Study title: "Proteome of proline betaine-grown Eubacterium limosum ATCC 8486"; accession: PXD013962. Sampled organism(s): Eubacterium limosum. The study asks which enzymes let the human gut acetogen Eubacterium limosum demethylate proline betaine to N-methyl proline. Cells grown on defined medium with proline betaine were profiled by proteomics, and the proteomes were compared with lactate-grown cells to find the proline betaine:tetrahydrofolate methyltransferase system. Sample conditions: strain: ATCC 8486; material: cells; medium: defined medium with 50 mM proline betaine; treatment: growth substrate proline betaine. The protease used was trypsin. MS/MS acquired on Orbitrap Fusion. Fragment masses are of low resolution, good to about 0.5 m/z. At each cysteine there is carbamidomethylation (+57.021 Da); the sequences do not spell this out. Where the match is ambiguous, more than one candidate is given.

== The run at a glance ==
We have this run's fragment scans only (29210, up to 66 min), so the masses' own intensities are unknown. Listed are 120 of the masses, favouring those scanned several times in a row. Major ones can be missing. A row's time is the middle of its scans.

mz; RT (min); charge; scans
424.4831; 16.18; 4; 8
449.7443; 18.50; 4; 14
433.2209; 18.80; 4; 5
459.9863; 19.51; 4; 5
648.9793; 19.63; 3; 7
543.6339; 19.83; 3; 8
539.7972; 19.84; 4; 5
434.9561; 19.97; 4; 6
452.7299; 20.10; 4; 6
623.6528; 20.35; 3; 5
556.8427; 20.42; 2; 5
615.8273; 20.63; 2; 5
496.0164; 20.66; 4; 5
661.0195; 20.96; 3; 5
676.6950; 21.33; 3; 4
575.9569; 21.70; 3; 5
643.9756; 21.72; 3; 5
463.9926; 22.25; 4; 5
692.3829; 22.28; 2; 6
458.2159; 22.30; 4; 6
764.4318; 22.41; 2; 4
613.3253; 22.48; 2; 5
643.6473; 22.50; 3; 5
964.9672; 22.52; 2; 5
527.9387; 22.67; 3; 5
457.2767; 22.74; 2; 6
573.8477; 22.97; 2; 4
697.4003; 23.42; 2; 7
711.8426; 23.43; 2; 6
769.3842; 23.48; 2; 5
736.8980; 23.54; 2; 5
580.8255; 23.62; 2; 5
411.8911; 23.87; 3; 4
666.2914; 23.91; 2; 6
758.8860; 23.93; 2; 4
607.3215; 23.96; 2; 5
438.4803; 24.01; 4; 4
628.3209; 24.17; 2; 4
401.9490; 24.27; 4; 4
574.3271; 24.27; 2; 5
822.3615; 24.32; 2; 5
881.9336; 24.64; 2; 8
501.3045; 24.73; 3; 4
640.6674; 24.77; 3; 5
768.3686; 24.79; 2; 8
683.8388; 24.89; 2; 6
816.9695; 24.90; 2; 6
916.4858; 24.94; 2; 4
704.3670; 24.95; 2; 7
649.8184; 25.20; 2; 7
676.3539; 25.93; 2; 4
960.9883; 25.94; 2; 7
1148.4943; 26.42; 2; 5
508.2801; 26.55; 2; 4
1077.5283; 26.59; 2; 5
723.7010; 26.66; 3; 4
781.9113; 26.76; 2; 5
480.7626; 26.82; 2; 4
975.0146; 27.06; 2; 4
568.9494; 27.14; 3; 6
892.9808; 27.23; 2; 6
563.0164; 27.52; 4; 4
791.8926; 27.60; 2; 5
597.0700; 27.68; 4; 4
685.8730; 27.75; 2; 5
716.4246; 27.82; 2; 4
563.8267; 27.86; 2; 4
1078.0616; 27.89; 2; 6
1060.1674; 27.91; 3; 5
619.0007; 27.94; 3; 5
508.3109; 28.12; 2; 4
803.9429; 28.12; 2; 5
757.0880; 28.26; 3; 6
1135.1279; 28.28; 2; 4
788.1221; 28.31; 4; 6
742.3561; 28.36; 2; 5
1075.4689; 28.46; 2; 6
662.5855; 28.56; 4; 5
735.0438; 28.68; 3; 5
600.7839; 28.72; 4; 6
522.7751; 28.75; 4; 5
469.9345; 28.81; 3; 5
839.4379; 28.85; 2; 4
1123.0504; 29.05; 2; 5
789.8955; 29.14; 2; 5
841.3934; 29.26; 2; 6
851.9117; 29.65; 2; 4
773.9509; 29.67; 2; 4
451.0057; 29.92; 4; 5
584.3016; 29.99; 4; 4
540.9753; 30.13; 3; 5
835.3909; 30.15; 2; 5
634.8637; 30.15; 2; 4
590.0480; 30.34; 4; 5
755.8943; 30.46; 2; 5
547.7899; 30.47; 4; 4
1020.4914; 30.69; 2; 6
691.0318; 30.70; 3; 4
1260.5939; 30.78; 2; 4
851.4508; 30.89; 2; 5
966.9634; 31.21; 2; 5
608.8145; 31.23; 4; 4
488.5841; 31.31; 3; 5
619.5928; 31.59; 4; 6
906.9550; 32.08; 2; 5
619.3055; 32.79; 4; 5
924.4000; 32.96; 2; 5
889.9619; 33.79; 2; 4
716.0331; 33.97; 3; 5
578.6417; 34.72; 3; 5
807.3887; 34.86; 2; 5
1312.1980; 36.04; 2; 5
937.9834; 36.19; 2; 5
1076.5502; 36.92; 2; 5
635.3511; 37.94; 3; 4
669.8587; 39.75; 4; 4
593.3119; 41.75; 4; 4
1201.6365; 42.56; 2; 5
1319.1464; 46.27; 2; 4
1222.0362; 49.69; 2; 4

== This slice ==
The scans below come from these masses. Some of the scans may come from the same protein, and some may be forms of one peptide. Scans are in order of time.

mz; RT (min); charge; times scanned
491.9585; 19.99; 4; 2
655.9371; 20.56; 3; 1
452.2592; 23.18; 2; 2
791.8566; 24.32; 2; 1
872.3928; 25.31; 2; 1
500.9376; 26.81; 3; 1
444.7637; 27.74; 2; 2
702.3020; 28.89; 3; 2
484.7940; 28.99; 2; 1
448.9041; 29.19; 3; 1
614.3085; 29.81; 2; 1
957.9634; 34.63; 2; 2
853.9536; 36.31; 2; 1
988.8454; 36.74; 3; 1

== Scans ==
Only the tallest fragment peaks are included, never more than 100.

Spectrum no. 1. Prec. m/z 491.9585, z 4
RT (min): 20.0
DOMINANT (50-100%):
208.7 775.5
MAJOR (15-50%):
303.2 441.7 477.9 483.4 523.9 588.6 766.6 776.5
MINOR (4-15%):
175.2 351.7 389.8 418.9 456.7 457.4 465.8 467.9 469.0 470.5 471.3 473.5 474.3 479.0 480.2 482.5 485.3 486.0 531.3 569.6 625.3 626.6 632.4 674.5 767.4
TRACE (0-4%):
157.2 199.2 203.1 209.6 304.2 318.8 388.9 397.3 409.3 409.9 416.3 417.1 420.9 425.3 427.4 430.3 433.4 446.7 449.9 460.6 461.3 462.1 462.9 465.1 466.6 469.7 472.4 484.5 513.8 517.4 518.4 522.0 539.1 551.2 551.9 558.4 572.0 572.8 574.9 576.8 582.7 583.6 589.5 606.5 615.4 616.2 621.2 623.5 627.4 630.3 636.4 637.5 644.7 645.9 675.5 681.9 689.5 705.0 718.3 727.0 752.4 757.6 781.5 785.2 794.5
Best match: SDGHCCFFHDNGDIKR - 99%
Source protein: Delta-aminolevulinic acid dehydratase (B2M23_11555, A0AAC9QUQ0)
Peak identities: 175.2 y1 | 203.1 b2 | 208.7 y3^2 | 303.2 y2 | 397.3 b4 | 416.3 y3 | 470.5 y11^3 | 477.9 y8^2 | 523.9 y12^3 | 569.6 y13^3 | 588.6 y5 or y14^3 | 625.3 y10^2 | 766.6 b13-H2O^2 | 775.5 b13^2

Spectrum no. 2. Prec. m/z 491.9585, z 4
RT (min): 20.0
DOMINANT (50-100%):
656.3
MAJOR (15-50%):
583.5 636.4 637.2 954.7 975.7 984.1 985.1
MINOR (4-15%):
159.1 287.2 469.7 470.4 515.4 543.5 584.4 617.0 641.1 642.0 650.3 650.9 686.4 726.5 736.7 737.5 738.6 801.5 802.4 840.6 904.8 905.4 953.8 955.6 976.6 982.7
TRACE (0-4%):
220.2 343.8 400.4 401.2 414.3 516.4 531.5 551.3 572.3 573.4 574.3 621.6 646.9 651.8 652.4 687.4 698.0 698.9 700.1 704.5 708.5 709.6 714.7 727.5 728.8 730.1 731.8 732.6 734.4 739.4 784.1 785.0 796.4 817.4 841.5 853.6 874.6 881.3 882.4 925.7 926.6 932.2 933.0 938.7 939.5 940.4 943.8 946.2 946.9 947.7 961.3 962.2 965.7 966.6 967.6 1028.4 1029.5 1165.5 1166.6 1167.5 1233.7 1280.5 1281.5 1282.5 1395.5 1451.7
Best match: SDGHCCFFHDNGDIKR - 90%
Source protein: Delta-aminolevulinic acid dehydratase (B2M23_11555, A0AAC9QUQ0)
Peak identities: 853.6 y13^2 | 939.5 y15^2 | 954.7 y8 | 955.6 y8 iso1

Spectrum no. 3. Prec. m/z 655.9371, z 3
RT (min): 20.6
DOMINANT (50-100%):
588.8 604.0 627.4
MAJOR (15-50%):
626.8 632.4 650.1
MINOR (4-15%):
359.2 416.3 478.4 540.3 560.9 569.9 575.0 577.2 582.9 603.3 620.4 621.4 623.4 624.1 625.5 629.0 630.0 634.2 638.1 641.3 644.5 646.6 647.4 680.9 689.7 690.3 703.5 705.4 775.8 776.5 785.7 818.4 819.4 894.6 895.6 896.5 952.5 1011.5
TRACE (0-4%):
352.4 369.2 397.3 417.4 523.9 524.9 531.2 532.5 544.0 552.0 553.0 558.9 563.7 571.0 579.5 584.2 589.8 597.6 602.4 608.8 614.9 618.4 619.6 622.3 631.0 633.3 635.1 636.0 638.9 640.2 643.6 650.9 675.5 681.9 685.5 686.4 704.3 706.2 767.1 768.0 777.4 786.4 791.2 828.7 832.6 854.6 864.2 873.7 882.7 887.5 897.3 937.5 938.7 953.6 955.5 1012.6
Best match: SDGHCCFFHDN[Deamidated]GDIKR - 98%
Source protein: Delta-aminolevulinic acid dehydratase (B2M23_11555, A0AAC9QUQ0)
Peak identities: 397.3 b4 | 416.3 y3 | 417.4 y3 iso1 | 575.0 b9^2 | 588.8 y14^3 | 623.4 b10-H2O^2 | 627.4 y15^3 | 632.4 b10^2 | 650.1 precursor-H2O^3 | 703.5 y6 | 704.3 y6 iso1 | 785.7 y12^2 | 818.4 y7 | 819.4 y7 iso1 | 1011.5 b8 | 1012.6 b8 iso1

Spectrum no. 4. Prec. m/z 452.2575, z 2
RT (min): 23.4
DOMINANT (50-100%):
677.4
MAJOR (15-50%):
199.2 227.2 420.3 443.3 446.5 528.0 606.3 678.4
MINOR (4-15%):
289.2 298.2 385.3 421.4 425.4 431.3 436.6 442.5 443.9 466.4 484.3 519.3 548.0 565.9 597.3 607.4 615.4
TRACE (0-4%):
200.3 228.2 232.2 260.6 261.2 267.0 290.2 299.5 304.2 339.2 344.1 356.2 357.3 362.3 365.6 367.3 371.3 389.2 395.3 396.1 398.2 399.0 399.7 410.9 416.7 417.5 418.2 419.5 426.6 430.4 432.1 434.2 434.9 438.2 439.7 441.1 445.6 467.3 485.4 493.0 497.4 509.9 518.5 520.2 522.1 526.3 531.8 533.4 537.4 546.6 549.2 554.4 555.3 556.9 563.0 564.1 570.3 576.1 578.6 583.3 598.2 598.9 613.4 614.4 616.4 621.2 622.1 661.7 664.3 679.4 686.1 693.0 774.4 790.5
Best match: LIASVMGGR - 99%
Source protein: Fe/B12 periplasmic-binding domain-containing protein (B2M23_03255, A0AAC9W272)
Peak identities: 199.2 a2 | 227.2 b2 | 289.2 y3 | 298.2 b3 | 385.3 b4 | 420.3 y4 | 421.4 y4 iso1 | 443.3 precursor-H2O^2 | 466.4 b5-H2O | 467.3 b5-H2O iso1 | 484.3 b5 | 485.4 b5 iso1 | 519.3 y5 | 520.2 y5 iso1 | 597.3 b6-H2O | 598.2 b6-H2O iso1 | 606.3 y6 | 607.4 y6 iso1 | 615.4 b6 | 677.4 y7 | 678.4 y7 iso1

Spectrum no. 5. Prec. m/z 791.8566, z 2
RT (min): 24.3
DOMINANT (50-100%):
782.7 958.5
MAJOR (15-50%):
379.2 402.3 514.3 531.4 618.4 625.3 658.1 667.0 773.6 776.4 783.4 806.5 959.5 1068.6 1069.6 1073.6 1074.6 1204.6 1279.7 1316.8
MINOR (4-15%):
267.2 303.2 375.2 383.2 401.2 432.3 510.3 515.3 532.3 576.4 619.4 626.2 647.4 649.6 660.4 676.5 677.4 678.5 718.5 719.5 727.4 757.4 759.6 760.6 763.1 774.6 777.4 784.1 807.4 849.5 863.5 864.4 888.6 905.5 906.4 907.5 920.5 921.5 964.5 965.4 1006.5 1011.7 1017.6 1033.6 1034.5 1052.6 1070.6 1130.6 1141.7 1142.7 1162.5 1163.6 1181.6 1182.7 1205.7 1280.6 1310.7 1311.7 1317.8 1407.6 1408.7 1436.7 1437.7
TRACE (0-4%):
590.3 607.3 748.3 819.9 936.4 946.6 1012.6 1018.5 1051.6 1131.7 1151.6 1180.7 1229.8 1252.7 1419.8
Best match: SYQMDPANSEEALK - 99%
Source protein: Delta-aminolevulinic acid dehydratase (B2M23_11555, A0AAC9QUQ0)
Peak identities: 379.2 b3 | 510.3 b4 | 607.3 b5-H2O | 625.3 b5 | 626.2 b5 iso1 | 667.0 y12^2 | 676.5 y6 | 782.7 precursor-H2O^2 | 958.5 y9 | 959.5 y9 iso1 | 1073.6 y10 | 1074.6 y10 iso1 | 1204.6 y11 | 1205.7 y11 iso1 | 1436.7 b13 | 1437.7 b13 iso1

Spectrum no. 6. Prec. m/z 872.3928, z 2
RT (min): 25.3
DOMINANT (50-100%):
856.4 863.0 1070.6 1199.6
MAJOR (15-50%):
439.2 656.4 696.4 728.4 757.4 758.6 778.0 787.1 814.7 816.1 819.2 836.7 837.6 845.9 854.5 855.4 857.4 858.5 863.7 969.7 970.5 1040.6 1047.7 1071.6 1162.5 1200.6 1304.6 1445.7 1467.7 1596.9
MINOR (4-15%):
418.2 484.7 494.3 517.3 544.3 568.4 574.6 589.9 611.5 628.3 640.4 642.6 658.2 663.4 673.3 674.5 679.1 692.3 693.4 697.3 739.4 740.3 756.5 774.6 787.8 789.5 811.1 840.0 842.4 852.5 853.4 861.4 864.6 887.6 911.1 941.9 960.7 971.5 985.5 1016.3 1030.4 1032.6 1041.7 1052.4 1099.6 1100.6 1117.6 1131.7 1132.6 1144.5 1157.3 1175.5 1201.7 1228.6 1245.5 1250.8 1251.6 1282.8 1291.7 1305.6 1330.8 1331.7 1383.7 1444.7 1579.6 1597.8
Best match: VAQNMETLCQEYEK via the M+1 peak - 99%
Source protein: Fe/B12 periplasmic-binding domain-containing protein (B2M23_03255, A0AAC9W272)
Peak identities: 439.2 y3 | 544.3 b5 | 568.4 y4 | 656.4 b6-NH3 | 673.3 b6 | 696.4 y5 | 697.3 y5 iso1 | 757.4 b7-NH3 | 774.6 b7 | 787.1 y12^2 | 856.4 y6 | 857.4 y6 iso1 | 863.0 precursor-H2O^2 | 887.6 b8 | 969.7 y7 | 970.5 y7 iso1 | 1030.4 b9-NH3 | 1047.7 b9 | 1070.6 y8 | 1071.6 y8 iso1 | 1175.5 b10 | 1199.6 y9 | 1200.6 y9 iso1 | 1304.6 b11 | 1305.6 b11 iso1 | 1444.7 y11 | 1467.7 b12 | 1579.6 b13-NH3 | 1596.9 b13 | 1597.8 b13 iso1

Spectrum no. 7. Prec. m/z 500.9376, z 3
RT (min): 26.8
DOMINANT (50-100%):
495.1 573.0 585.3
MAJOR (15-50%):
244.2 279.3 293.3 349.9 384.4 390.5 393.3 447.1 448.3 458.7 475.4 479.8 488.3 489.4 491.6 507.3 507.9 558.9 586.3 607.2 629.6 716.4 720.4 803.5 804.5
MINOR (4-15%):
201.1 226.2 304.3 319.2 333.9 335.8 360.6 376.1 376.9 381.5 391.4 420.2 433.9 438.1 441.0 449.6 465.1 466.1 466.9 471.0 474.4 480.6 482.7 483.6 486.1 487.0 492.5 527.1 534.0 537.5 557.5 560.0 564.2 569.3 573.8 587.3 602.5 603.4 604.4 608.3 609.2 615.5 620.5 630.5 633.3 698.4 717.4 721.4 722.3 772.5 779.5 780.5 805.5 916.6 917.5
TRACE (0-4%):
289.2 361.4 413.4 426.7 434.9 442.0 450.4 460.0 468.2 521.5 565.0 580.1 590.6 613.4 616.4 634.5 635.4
Best match: RQYHLSLDMLPK - 99%
Source protein: Delta-aminolevulinic acid dehydratase (B2M23_11555, A0AAC9QUQ0)
Peak identities: 226.2 y2-H2O | 244.2 y2 | 293.3 b4^2 | 349.9 b5^2 or y6-H2O^2 | 384.4 b6-H2O^2 | 393.3 b6^2 | 441.0 b7-H2O^2 | 458.7 y8^2 | 488.3 y4 | 495.1 precursor-H2O^3 | 507.3 b8^2 | 573.0 b9^2 | 585.3 b4 | 603.4 y5 | 604.4 y5 iso1 | 629.6 b10^2 | 698.4 b5 | 716.4 y6 | 717.4 y6 iso1 | 803.5 y7 | 804.5 y7 iso1 | 916.6 y8 | 917.5 y8 iso1

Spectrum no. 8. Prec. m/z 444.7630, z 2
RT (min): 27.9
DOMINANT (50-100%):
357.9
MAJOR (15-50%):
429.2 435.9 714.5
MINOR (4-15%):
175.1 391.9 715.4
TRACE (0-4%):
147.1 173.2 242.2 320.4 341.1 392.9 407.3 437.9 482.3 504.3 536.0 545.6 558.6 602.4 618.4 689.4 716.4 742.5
Best match: SSPLPIFK - 98%
Source protein: TetR/AcrR family transcriptional regulator C-terminal domain-containing protein (PTZ04_10835, A0ABT5UP70)
Peak identities: 175.1 b2 | 357.9 y6^2 | 407.3 y3 | 435.9 precursor-H2O^2 | 482.3 b5 | 714.5 y6 | 715.4 y6 iso1 | 742.5 b7

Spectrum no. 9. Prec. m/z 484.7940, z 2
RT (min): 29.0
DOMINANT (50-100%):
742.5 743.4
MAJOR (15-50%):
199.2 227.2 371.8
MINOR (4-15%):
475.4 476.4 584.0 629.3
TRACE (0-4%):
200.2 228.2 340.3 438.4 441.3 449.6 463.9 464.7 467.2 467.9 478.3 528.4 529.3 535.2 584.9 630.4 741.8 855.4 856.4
Best match: IIITYFAK - 99%
Source protein: Delta-aminolevulinic acid dehydratase (B2M23_11555, A0AAC9QUQ0)
Peak identities: 199.2 a2 | 227.2 b2 | 340.3 b3 | 371.8 y6^2 | 441.3 b4 | 528.4 y4 | 629.3 y5 | 630.4 y5 iso1 | 742.5 y6 | 743.4 y6 iso1 | 855.4 y7 | 856.4 y7 iso1

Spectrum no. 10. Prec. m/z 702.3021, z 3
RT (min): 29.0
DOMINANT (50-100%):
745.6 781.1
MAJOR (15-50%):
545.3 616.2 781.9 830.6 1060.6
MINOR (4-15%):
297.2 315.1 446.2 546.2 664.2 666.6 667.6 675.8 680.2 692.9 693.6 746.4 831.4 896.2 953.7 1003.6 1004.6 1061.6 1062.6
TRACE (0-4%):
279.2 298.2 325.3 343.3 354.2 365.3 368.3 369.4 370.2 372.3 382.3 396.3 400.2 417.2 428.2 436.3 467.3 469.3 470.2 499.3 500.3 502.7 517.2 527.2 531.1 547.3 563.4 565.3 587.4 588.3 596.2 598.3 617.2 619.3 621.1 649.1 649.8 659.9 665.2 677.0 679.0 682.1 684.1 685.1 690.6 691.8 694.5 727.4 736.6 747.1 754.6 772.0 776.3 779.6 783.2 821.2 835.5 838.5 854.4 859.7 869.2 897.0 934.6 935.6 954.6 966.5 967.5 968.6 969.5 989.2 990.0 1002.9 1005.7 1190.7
Best match: AGADMVAPSDMMDGHIEAMR - 90%
Source protein: Delta-aminolevulinic acid dehydratase (B2M23_11555, A0AAC9QUQ0)
Peak identities: 297.2 b4-H2O | 315.1 b4 | 446.2 b5 | 527.2 b6-H2O | 545.3 b6 | 546.2 b6 iso1 | 598.3 b7-H2O | 616.2 b7 | 617.2 b7 iso1 | 666.6 b14-H2O^2 | 745.6 y13^2 | 781.1 y14^2 | 830.6 y15^2 | 896.2 y16^2 | 953.7 y17^2

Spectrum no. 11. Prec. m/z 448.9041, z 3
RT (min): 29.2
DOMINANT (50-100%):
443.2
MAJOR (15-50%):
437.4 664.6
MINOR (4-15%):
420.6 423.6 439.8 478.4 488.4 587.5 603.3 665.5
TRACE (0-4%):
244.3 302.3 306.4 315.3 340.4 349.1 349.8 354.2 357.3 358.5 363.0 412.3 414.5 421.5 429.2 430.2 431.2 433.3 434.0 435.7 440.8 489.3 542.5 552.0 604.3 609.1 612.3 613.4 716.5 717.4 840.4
Against scan 7, the neutral mass is about 156.10 Da lighter. Shared peaks include that scan's y2, y4, y5 and y6.
Best match: QYHLSLDMLPK - 99%
Source protein: Delta-aminolevulinic acid dehydratase (B2M23_11555, A0AAC9QUQ0)
Peak identities: 244.3 y2 | 357.3 y3 | 443.2 precursor-H2O^3 | 488.4 y4 | 489.3 y4 iso1 | 603.3 y5 | 604.3 y5 iso1 | 612.3 b5-NH3 | 613.4 b5-NH3 iso1 | 716.5 y6 | 717.4 y6 iso1

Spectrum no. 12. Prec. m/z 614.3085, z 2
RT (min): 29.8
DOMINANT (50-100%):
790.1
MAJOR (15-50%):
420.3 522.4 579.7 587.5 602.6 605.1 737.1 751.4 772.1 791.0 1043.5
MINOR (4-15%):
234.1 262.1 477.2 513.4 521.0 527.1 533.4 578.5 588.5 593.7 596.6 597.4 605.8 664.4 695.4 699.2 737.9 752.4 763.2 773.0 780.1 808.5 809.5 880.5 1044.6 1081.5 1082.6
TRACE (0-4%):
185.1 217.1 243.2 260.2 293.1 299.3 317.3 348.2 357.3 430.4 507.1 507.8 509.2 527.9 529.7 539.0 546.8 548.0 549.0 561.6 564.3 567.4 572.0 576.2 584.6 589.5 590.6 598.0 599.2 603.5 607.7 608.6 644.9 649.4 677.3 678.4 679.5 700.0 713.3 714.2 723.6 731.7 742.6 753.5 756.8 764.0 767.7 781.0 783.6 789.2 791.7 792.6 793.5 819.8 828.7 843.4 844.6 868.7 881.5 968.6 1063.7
Best match: AIYESMLCIK - 99%
Source protein: Delta-aminolevulinic acid dehydratase (B2M23_11555, A0AAC9QUQ0)
Peak identities: 185.1 b2 | 243.2 y2-NH3 | 260.2 y2 | 348.2 b3 | 420.3 y3 | 477.2 b4 | 522.4 y8^2 | 533.4 y4 | 564.3 b5 | 664.4 y5 | 677.3 b6-H2O | 678.4 b6-H2O iso1 | 695.4 b6 | 751.4 y6 | 752.4 y6 iso1 | 808.5 b7 | 809.5 b7 iso1 | 880.5 y7 | 881.5 y7 iso1 | 968.6 b8 | 1043.5 y8 | 1044.6 y8 iso1 | 1081.5 b9 | 1082.6 b9 iso1

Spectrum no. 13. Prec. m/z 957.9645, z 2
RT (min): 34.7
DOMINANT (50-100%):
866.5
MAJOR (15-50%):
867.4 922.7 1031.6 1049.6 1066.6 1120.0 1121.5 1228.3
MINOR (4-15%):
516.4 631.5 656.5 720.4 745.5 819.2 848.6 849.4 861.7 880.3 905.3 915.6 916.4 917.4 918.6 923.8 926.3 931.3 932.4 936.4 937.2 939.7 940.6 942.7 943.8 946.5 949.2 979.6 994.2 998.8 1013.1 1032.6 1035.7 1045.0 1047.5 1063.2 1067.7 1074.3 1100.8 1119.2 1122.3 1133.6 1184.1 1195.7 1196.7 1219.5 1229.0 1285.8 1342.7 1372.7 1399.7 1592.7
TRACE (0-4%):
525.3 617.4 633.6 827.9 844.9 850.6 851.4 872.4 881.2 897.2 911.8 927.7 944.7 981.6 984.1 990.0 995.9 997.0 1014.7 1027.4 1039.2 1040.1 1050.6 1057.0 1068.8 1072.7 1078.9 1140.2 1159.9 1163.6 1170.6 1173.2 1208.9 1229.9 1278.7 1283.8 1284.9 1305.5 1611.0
Best match: ALDDTGFESIPIMGYSAK - 99%
Source protein: Delta-aminolevulinic acid dehydratase (B2M23_11555, A0AAC9QUQ0)
Peak identities: 516.4 b5 | 525.3 y5 | 656.5 y6 | 720.4 b7 | 848.6 y8-H2O | 849.4 b8 | 850.6 b8 iso1 | 866.5 y8 | 867.4 y8 iso1 | 918.6 b9-H2O | 922.7 y17^2 | 936.4 b9 | 937.2 b9 iso1 | 949.2 precursor-H2O^2 | 979.6 y9 | 1031.6 b10-H2O | 1032.6 b10-H2O iso1 | 1049.6 b10 | 1050.6 b10 iso1 | 1066.6 y10 | 1067.7 y10 iso1 | 1195.7 y11 | 1196.7 y11 iso1 | 1342.7 y12 | 1372.7 b13-H2O | 1399.7 y13 | 1592.7 b15-H2O

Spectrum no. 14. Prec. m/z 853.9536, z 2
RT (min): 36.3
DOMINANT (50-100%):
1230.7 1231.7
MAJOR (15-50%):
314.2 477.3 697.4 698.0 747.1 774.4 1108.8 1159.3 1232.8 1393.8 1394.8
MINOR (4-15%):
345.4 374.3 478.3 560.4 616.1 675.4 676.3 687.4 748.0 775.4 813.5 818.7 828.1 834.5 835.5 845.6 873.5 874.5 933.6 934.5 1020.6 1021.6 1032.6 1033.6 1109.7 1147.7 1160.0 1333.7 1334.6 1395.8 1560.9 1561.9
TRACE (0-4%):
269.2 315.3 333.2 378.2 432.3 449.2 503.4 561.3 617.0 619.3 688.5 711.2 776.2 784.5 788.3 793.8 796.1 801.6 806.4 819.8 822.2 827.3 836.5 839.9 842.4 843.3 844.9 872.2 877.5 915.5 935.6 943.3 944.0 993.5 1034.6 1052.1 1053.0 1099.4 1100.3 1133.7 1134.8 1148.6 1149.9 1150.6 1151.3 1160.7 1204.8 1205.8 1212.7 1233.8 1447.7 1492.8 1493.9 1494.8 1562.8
Best match: DVVYPLFVVDGENIK - 99%
Source protein: Delta-aminolevulinic acid dehydratase (B2M23_11555, A0AAC9QUQ0)
Peak identities: 314.2 b3 | 374.3 y3 | 449.2 a4 | 477.3 b4 | 478.3 b4 iso1 | 503.4 y4 | 560.4 y5 | 561.3 y5 iso1 | 616.1 y11^2 | 675.4 y6 | 676.3 y6 iso1 | 687.4 b6 | 688.5 b6 iso1 | 697.4 y12^2 | 747.1 y13^2 | 774.4 y7 | 775.4 y7 iso1 | 834.5 b7 | 835.5 b7 iso1 | 844.9 precursor-H2O^2 | 873.5 y8 | 874.5 y8 iso1 | 915.5 b8-H2O | 933.6 b8 | 934.5 b8 iso1 | 1020.6 y9 | 1021.6 y9 iso1 | 1032.6 b9 | 1033.6 b9 iso1 | 1133.7 y10 | 1134.8 y10 iso1 | 1147.7 b10 | 1148.6 b10 iso1 | 1204.8 b11 | 1205.8 b11 iso1 | 1230.7 y11 | 1231.7 y11 iso1 | 1333.7 b12 | 1334.6 b12 iso1 | 1393.8 y12 | 1394.8 y12 iso1 | 1447.7 b13 | 1492.8 y13 | 1493.9 y13 iso1 | 1560.9 b14 | 1561.9 b14 iso1

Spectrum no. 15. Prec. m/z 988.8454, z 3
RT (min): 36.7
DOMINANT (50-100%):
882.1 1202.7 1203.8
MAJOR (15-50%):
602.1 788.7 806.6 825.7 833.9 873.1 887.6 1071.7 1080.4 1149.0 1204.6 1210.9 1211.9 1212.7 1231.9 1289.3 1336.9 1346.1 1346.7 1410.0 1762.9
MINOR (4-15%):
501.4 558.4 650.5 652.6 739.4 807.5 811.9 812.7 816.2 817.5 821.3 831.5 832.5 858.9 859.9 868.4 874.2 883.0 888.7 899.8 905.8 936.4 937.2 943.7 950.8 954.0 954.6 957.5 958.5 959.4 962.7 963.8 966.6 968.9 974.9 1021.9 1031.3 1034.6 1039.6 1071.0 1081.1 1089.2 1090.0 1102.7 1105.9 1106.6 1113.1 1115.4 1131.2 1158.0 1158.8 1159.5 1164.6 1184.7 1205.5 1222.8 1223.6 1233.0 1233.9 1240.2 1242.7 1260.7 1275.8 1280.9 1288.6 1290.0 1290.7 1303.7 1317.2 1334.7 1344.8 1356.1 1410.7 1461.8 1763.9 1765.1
Best match: YIILFGVPDEKDAEATPAFVDDGIIQK - 99%
Source protein: Delta-aminolevulinic acid dehydratase (B2M23_11555, A0AAC9QUQ0)
Peak identities: 501.4 y4 | 558.4 y5 | 602.1 y11^2 | 650.5 b5 | 806.6 b7 | 807.5 b7 iso1 | 831.5 b15^2 | 873.1 b16-H2O^2 | 882.1 b16^2 | 887.6 y8 | 888.7 y8 iso1 | 1034.6 y9 | 1039.6 b19^2 | 1080.4 y20^2 | 1089.2 b20^2 | 1105.9 y10 | 1158.0 y22^2 | 1184.7 y11-H2O | 1202.7 y11 | 1203.8 y11 iso1 | 1222.8 y23-H2O^2 | 1231.9 y23^2 | 1275.8 b11 | 1288.6 y24^2 | 1289.3 b24^2 | 1303.7 y12 | 1336.9 b25-H2O^2 | 1344.8 y25^2 | 1346.1 b25^2 | 1410.0 b26^2 | 1461.8 b13 | 1762.9 b16 | 1763.9 b16 iso1

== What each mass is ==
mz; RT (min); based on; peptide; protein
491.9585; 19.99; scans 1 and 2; SDGHCCFFHDNGDIKR; Delta-aminolevulinic acid dehydratase (A0AAC9QUQ0)
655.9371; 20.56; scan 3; SDGHCCFFHDN[Deamidated]GDIKR; Delta-aminolevulinic acid dehydratase (A0AAC9QUQ0)
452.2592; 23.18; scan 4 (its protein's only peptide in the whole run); LIASVMGGR; Fe/B12 periplasmic-binding domain-containing protein (A0AAC9W272) (rests on one peptide)
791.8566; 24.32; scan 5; SYQMDPANSEEALK; Delta-aminolevulinic acid dehydratase (A0AAC9QUQ0)
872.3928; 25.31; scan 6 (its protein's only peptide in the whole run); VAQNMETLCQEYEK via the M+1 peak; Fe/B12 periplasmic-binding domain-containing protein (A0AAC9W272) (rests on one peptide)
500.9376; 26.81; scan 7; RQYHLSLDMLPK; Delta-aminolevulinic acid dehydratase (A0AAC9QUQ0)
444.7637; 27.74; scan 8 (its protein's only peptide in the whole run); SSPLPIFK; TetR/AcrR family transcriptional regulator C-terminal domain-containing protein (A0ABT5UP70) (rests on one peptide)
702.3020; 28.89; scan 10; AGADMVAPSDMMDGHIEAMR; Delta-aminolevulinic acid dehydratase (A0AAC9QUQ0)
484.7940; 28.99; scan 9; IIITYFAK; Delta-aminolevulinic acid dehydratase (A0AAC9QUQ0)
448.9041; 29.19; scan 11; QYHLSLDMLPK; Delta-aminolevulinic acid dehydratase (A0AAC9QUQ0)
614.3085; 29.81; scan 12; AIYESMLCIK; Delta-aminolevulinic acid dehydratase (A0AAC9QUQ0)
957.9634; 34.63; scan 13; ALDDTGFESIPIMGYSAK; Delta-aminolevulinic acid dehydratase (A0AAC9QUQ0)
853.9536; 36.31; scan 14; DVVYPLFVVDGENIK; Delta-aminolevulinic acid dehydratase (A0AAC9QUQ0)
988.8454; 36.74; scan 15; YIILFGVPDEKDAEATPAFVDDGIIQK; Delta-aminolevulinic acid dehydratase (A0AAC9QUQ0)

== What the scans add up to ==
- Scans 1, 2, 3, 5, 7, 9, 10, 11, 12, 13, 14 and 15: 10 peptides of Delta-aminolevulinic acid dehydratase (B2M23_11555, A0AAC9QUQ0). These scans cover residues 25-39, 47-58, 70-96, 121-136, 153-172, 174-191, 215-228, 289-298 and 304-311 of its 321 residues.
- Scans 4 and 6: 2 peptides of Fe/B12 periplasmic-binding domain-containing protein (B2M23_03255, A0AAC9W272). These scans cover residues 162-184 of its 367 residues.